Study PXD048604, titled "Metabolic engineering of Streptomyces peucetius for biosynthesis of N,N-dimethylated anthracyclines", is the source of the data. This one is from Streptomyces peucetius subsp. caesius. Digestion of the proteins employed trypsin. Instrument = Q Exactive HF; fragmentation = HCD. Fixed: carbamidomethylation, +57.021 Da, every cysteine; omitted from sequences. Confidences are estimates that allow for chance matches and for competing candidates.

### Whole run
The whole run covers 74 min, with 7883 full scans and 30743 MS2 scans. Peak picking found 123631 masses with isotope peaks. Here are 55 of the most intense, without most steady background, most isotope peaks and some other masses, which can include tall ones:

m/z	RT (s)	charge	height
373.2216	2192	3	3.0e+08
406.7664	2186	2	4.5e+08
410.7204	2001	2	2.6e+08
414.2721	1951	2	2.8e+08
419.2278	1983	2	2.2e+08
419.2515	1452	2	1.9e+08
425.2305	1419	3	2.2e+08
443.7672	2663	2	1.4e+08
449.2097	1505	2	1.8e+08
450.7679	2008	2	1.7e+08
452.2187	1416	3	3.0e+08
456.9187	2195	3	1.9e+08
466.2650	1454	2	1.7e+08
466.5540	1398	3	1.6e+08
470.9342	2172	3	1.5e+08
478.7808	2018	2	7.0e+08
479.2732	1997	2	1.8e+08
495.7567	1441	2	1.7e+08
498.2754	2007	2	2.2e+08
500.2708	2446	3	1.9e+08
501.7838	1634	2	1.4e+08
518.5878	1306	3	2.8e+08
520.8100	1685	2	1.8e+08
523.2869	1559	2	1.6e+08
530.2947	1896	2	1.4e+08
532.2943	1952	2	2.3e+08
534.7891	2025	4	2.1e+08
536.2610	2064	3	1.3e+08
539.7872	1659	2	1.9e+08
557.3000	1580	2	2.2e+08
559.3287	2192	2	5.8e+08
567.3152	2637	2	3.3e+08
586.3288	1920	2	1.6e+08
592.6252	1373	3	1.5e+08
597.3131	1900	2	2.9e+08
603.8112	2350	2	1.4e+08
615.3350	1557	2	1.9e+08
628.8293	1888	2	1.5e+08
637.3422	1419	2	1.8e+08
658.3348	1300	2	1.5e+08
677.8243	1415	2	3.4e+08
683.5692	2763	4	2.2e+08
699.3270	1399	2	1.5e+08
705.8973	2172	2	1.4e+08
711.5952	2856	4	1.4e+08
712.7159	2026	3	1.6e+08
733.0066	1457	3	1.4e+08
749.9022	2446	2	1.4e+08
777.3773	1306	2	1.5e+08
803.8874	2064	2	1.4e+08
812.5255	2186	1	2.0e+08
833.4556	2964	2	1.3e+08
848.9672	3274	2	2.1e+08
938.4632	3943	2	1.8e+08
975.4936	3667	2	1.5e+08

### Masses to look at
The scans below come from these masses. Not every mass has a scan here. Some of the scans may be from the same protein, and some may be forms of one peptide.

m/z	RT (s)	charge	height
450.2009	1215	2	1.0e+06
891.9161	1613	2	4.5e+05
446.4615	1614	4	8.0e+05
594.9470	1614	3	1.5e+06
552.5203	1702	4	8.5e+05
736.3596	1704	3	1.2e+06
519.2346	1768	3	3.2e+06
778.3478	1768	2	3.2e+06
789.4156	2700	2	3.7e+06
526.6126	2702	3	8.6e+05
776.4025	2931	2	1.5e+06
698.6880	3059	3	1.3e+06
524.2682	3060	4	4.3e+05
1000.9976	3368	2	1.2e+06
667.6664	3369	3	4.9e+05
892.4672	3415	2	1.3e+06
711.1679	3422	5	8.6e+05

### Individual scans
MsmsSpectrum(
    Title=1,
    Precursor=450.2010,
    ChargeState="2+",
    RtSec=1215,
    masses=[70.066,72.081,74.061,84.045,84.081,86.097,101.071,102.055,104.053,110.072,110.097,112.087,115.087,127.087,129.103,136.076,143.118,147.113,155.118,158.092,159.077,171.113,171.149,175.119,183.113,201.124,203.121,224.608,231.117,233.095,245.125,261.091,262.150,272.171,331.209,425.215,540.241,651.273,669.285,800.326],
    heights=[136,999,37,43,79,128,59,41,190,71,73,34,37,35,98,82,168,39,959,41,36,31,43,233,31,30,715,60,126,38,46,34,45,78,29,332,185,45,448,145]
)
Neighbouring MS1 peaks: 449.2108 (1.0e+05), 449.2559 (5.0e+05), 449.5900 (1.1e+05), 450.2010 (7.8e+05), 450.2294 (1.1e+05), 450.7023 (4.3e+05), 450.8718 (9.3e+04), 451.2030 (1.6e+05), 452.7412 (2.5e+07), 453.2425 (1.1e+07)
Peptide: VMEDYSR, near certain
From: Threonine--tRNA ligase (thrS, A0ABY6I2I6)
Peak labels: 175.12 is y1; 262.15 is y2; 425.22 is y3; 540.24 is y4; 669.29 is y5; 800.33 is y6; 231.12 is b2; 158.09 is y1-NH3; 245.13 is y2-NH3; 651.27 is y5-H2O; 203.12 is a2; 233.10 is internal-ME-CO; 261.09 is internal-ME; 72.08 is imm(V); 84.05 is imm(E-H2O); 102.06 is imm(E); 104.05 is imm(M); 112.09 is imm(R-NH3); 136.08 is imm(Y)

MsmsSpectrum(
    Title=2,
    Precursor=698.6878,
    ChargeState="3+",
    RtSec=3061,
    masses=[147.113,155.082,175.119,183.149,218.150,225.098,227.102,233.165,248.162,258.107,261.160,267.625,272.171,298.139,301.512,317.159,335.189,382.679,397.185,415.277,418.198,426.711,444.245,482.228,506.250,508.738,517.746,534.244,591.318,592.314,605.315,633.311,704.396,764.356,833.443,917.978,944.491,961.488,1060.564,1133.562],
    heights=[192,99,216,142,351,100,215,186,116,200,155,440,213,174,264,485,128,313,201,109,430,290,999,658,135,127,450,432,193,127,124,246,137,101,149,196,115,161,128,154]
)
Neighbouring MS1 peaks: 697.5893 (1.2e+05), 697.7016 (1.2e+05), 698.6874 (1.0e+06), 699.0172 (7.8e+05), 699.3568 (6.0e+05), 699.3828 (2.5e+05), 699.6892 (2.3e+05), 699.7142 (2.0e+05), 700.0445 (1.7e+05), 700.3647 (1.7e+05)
Peptide: HSTAHVMAQAVQELFPEAK, near certain
From: Threonine--tRNA ligase (thrS, A0ABY6I2I6)
Peak labels: 147.11 is y1; 218.15 is y2; 444.25 is y4; 591.32 is y5; 704.40 is y6; 833.44 is y7; 1060.56 is y9; 225.10 is b2; 397.19 is b4; 534.24 is b5; 267.63 is b5²⁺; 633.31 is b6; 317.16 is b6²⁺; 764.36 is b7; 382.68 is b7²⁺; 418.20 is b8²⁺; 482.23 is b9²⁺; 517.75 is b10²⁺; 1133.56 is b11; 508.74 is b10-H2O²⁺; 506.25 is a5; 605.32 is a6; 227.10 is internal-PE; 233.17 is internal-LF-CO; 258.11 is internal-QE; 261.16 is internal-LF; 298.14 is internal-PEA

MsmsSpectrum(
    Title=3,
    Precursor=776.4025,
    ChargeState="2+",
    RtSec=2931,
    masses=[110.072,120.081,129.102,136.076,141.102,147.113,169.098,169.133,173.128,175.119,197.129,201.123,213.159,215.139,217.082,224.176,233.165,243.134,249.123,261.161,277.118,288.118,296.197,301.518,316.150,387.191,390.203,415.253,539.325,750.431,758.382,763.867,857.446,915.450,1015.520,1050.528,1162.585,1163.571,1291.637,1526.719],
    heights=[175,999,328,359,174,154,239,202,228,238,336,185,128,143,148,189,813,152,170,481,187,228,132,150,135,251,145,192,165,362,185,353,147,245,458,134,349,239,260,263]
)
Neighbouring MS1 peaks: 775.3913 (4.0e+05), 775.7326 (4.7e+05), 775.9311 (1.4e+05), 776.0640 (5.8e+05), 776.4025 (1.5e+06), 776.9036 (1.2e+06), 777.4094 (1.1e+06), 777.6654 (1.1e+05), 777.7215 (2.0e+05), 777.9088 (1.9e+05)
Peptide: LFEFGTVYRYEK, very likely
From: Threonine--tRNA ligase (thrS, A0ABY6I2I6)
Peak labels: 147.11 is y1; 758.38 is y5; 857.45 is y6; 1015.52 is y8; 1162.59 is y9; 1291.64 is y10; 261.16 is b2; 390.20 is b3; 129.10 is y1-H2O; 233.17 is a2; 173.13 is internal-TV-CO; 201.12 is internal-TV; 249.12 is internal-FE-CO; 277.12 is internal-FE; 120.08 is imm(F); 136.08 is imm(Y)

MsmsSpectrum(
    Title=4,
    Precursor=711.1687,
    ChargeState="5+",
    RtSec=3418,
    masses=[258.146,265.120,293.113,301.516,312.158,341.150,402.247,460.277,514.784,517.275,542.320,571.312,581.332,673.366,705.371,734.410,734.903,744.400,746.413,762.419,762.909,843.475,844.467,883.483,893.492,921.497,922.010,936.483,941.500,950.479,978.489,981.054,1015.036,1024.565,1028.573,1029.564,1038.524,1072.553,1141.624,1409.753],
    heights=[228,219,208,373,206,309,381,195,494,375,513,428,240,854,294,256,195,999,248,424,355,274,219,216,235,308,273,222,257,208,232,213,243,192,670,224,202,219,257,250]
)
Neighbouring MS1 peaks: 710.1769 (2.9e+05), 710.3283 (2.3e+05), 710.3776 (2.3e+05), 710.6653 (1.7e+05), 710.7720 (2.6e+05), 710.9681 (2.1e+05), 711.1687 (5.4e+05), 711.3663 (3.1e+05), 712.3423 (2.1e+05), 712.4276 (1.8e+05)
Peptide: LGIGPPVKDGFYYDFDVEKPFHPDDLKAIEK isolated at M+2, toss-up
From: Threonine--tRNA ligase (thrS, A0ABY6I2I6), if the peptide is right
Peak labels: 460.28 is y4; 1028.57 is y9; 514.78 is y9²⁺; 1409.75 is y12; 705.37 is y12²⁺; 883.48 is y15²⁺; 258.15 is y2-H2O

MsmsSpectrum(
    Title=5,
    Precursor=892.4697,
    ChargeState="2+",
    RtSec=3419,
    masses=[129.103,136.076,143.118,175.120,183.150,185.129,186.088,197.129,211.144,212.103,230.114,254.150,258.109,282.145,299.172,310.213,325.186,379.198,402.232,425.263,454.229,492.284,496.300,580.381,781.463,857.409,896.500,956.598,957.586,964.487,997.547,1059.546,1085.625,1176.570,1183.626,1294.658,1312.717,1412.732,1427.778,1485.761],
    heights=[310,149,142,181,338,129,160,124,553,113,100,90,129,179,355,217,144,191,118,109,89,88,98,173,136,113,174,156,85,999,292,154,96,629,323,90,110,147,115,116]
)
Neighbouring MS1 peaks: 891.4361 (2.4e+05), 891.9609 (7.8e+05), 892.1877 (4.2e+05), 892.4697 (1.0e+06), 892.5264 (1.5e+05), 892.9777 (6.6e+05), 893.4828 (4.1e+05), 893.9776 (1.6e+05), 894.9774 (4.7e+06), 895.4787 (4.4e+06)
Peptide: EAGLTQWTDATLAHLR isolated at M+1, very likely
From: Aminopeptidase N (pepN, A0ABY6I568)
Peak labels: 175.12 is y1; 425.26 is y3; 496.30 is y4; 781.46 is y7; 896.50 is y8; 997.55 is y9; 1183.63 is y10; 1412.73 is y12; 258.11 is b3; 1294.66 is y11-NH3; 454.23 is b5-H2O; 230.11 is a3

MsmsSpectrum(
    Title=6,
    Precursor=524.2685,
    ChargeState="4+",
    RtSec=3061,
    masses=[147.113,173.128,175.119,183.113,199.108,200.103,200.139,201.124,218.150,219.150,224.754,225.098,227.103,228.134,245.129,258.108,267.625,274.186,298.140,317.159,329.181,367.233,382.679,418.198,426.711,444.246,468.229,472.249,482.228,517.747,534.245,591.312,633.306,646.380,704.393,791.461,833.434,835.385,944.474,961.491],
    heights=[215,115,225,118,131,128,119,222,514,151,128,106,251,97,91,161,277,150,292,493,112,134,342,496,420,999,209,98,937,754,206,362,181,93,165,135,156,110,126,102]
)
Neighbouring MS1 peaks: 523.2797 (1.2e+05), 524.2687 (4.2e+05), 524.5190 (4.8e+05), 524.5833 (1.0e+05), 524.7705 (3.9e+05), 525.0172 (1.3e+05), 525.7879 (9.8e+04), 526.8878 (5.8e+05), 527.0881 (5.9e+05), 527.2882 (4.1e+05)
Same neutral mass as scan 2, in a different charge state and at about the same time. Shared peaks include that scan's b9²⁺, b10²⁺, y1, y2, y4, y5, y6 and y7.
Peptide: HSTAHVMAQAVQELFPEAK, near certain
From: Threonine--tRNA ligase (thrS, A0ABY6I2I6)
Peak labels: 147.11 is y1; 218.15 is y2; 444.25 is y4; 591.31 is y5; 704.39 is y6; 833.43 is y7; 961.49 is y8; 225.10 is b2; 534.25 is b5; 267.63 is b5²⁺; 633.31 is b6; 317.16 is b6²⁺; 382.68 is b7²⁺; 835.39 is b8; 418.20 is b8²⁺; 482.23 is b9²⁺; 517.75 is b10²⁺; 200.14 is y2-H2O; 201.12 is y2-NH3; 329.18 is y3-H2O; 944.47 is y8-NH3; 472.25 is y8-H2O²⁺; 199.11 is internal-PE-CO; 200.10 is internal-AQ; 227.10 is internal-PE; 228.13 is internal-VQ; 245.13 is internal-FP; 258.11 is internal-QE; 298.14 is internal-PEA

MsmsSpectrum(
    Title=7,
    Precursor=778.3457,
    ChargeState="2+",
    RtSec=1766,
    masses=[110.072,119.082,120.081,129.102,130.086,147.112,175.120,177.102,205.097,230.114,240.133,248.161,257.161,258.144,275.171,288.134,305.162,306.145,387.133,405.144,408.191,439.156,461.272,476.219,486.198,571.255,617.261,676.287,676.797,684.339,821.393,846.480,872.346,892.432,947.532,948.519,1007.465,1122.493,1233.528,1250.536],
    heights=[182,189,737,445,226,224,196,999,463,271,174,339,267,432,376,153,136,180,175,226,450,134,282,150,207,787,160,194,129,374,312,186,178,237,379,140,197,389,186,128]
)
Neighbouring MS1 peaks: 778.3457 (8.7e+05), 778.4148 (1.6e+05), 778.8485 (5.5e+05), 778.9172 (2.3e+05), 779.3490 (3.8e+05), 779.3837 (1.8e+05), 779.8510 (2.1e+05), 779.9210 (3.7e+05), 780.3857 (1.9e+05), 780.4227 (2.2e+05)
Peptide: GFTQDDAHIYCTK, near certain
From: Threonine--tRNA ligase (thrS, A0ABY6I2I6)
Peak labels: 147.11 is y1; 248.16 is y2; 408.19 is y3; 571.26 is y4; 684.34 is y5; 821.39 is y6; 892.43 is y7; 1007.47 is y8; 1122.49 is y9; 1250.54 is y10; 205.10 is b2; 306.15 is b3; 872.35 is b8; 129.10 is y1-H2O; 130.09 is y1-NH3; 1233.53 is y10-NH3; 617.26 is y10-NH3²⁺; 288.13 is b3-H2O; 177.10 is a2; 230.11 is internal-TQ; 439.16 is internal-DDAH; 110.07 is imm(H); 120.08 is imm(F)

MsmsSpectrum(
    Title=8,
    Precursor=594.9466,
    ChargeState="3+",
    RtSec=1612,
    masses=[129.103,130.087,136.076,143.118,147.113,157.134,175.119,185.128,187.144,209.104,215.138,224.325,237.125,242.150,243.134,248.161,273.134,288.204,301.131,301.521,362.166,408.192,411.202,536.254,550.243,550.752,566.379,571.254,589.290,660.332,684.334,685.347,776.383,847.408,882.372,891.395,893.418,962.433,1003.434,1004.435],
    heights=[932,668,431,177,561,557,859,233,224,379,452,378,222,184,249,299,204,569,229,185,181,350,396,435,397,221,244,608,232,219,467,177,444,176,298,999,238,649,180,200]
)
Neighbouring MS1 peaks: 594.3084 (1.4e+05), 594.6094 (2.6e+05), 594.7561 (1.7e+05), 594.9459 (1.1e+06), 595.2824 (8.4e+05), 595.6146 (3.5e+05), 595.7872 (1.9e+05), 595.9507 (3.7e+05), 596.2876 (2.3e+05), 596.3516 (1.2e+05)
Against scan 7, the neutral mass is about 227.14 Da heavier. The peaks in common include that scan's y1, y2, y3, y4 and y5.
Peptide: ARGFTQDDAHIYCTK, near certain
From: Threonine--tRNA ligase (thrS, A0ABY6I2I6)
Peak labels: 147.11 is y1; 248.16 is y2; 408.19 is y3; 571.25 is y4; 684.33 is y5; 411.20 is y6²⁺; 891.40 is b8; 962.43 is b9; 129.10 is y1-H2O; 130.09 is y1-NH3; 209.10 is internal-AH; 136.08 is imm(Y)

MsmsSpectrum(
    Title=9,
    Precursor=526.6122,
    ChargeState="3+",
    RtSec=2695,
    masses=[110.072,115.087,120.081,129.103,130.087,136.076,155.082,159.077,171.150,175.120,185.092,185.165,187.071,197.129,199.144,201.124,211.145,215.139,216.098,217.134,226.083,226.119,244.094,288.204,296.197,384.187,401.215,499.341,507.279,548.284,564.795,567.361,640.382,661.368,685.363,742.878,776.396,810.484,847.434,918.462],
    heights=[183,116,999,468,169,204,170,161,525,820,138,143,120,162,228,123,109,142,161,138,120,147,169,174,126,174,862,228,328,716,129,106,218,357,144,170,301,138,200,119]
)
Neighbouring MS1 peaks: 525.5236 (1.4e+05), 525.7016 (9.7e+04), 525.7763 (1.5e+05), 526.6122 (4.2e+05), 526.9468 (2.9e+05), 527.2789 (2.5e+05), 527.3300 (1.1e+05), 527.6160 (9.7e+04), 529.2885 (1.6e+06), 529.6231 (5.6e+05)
Peptide: VVTTGTTAADLFPER, near certain
From: Threonine--tRNA ligase (thrS, A0ABY6I2I6)
Peak labels: 175.12 is y1; 401.22 is y3; 548.28 is y4; 661.37 is y5; 776.40 is y6; 847.43 is y7; 918.46 is y8; 199.14 is b2; 384.19 is y3-NH3; 171.15 is a2; 159.08 is internal-TG; 187.07 is internal-AD; 201.12 is internal-VT; 120.08 is imm(F)

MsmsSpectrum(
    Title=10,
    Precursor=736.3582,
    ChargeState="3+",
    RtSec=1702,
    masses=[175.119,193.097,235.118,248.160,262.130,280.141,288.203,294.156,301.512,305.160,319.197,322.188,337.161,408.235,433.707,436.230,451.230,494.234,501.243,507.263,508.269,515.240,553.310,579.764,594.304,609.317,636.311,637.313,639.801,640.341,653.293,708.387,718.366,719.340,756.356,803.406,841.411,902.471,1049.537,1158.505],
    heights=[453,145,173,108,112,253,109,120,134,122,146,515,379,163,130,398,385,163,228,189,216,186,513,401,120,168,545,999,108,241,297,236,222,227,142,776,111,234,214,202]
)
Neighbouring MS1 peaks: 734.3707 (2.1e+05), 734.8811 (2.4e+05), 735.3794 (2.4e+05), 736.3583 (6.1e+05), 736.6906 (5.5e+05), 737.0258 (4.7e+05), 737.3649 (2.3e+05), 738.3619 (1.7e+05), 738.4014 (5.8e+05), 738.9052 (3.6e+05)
Peptide: KRHEEEGYEFVYSPHATK, near certain
From: Threonine--tRNA ligase (thrS, A0ABY6I2I6)
Peak labels: 248.16 is y2; 319.20 is y3; 553.31 is y5; 640.34 is y6; 803.41 is y7; 902.47 is y8; 1049.54 is y9; 433.71 is b7²⁺; 515.24 is b8²⁺; 1158.51 is b9; 579.76 is b9²⁺; 653.29 is b10²⁺

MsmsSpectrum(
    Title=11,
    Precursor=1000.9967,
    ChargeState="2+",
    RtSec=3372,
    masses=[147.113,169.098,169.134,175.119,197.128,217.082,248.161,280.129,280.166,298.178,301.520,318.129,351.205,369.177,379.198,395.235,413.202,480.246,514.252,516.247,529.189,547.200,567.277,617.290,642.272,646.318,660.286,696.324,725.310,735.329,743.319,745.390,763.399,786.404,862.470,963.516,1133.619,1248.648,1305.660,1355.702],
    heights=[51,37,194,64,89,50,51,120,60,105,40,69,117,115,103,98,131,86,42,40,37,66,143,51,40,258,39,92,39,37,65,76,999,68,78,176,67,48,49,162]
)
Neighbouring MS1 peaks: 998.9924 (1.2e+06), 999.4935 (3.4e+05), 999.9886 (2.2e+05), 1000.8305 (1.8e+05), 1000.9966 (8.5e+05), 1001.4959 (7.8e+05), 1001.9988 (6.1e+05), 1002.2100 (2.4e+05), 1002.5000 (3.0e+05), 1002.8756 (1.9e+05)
Peptide: [Gln->pyro-Glu]-QAPVTDTGDGITVPVGDFTK, near certain
Peak labels: 147.11 is y1; 248.16 is y2; 395.24 is y3; 567.28 is y5; 763.40 is y7; 862.47 is y8; 963.52 is y9; 1133.62 is y11; 1248.65 is y12; 1305.66 is y13; 280.13 is b3; 379.20 is b4; 480.25 is b5; 696.32 is b7; 745.39 is y7-H2O; 735.33 is b8-H2O; 351.21 is a4; 169.10 is internal-AP; 169.13 is internal-PV-CO; 197.13 is internal-PV; 217.08 is internal-TD; 280.17 is internal-PVT-H2O; 298.18 is internal-PVT; 318.13 is internal-TDT; 369.18 is internal-PVGD; 413.20 is internal-PVTD; 514.25 is internal-PVTDT; 516.25 is internal-PVGDF; 617.29 is internal-PVGDFT

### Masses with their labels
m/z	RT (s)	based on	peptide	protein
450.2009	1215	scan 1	VMEDYSR	thrS
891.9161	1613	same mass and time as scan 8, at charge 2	ARGFTQDDAHIYCTK	thrS
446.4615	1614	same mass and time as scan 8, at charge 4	ARGFTQDDAHIYCTK	thrS
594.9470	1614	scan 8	ARGFTQDDAHIYCTK	thrS
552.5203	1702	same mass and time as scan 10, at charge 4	KRHEEEGYEFVYSPHATK	thrS
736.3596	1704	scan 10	KRHEEEGYEFVYSPHATK	thrS
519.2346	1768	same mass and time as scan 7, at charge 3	GFTQDDAHIYCTK	thrS
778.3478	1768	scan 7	GFTQDDAHIYCTK	thrS
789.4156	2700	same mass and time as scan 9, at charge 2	VVTTGTTAADLFPER	thrS
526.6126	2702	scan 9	VVTTGTTAADLFPER	thrS
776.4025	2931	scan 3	LFEFGTVYRYEK	thrS
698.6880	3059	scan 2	HSTAHVMAQAVQELFPEAK	thrS
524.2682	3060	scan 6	HSTAHVMAQAVQELFPEAK	thrS
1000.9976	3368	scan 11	[Gln->pyro-Glu]-QAPVTDTGDGITVPVGDFTK	-
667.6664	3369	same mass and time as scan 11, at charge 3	[Gln->pyro-Glu]-QAPVTDTGDGITVPVGDFTK	-
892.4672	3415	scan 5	EAGLTQWTDATLAHLR isolated at M+1	pepN
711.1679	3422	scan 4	LGIGPPVKDGFYYDFDVEKPFHPDDLKAIEK isolated at M+2 (uncertain)	thrS, if the peptide is right

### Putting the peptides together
- Scans 1, 2, 3, 6, 7, 8, 9 and 10: 7 peptides of Threonine--tRNA ligase (thrS, A0ABY6I2I6). These scans cover residues 18-32, 72-90, 292-316, 373-384 and 394-408 of its 657 residues. Scan 4 may belong here too.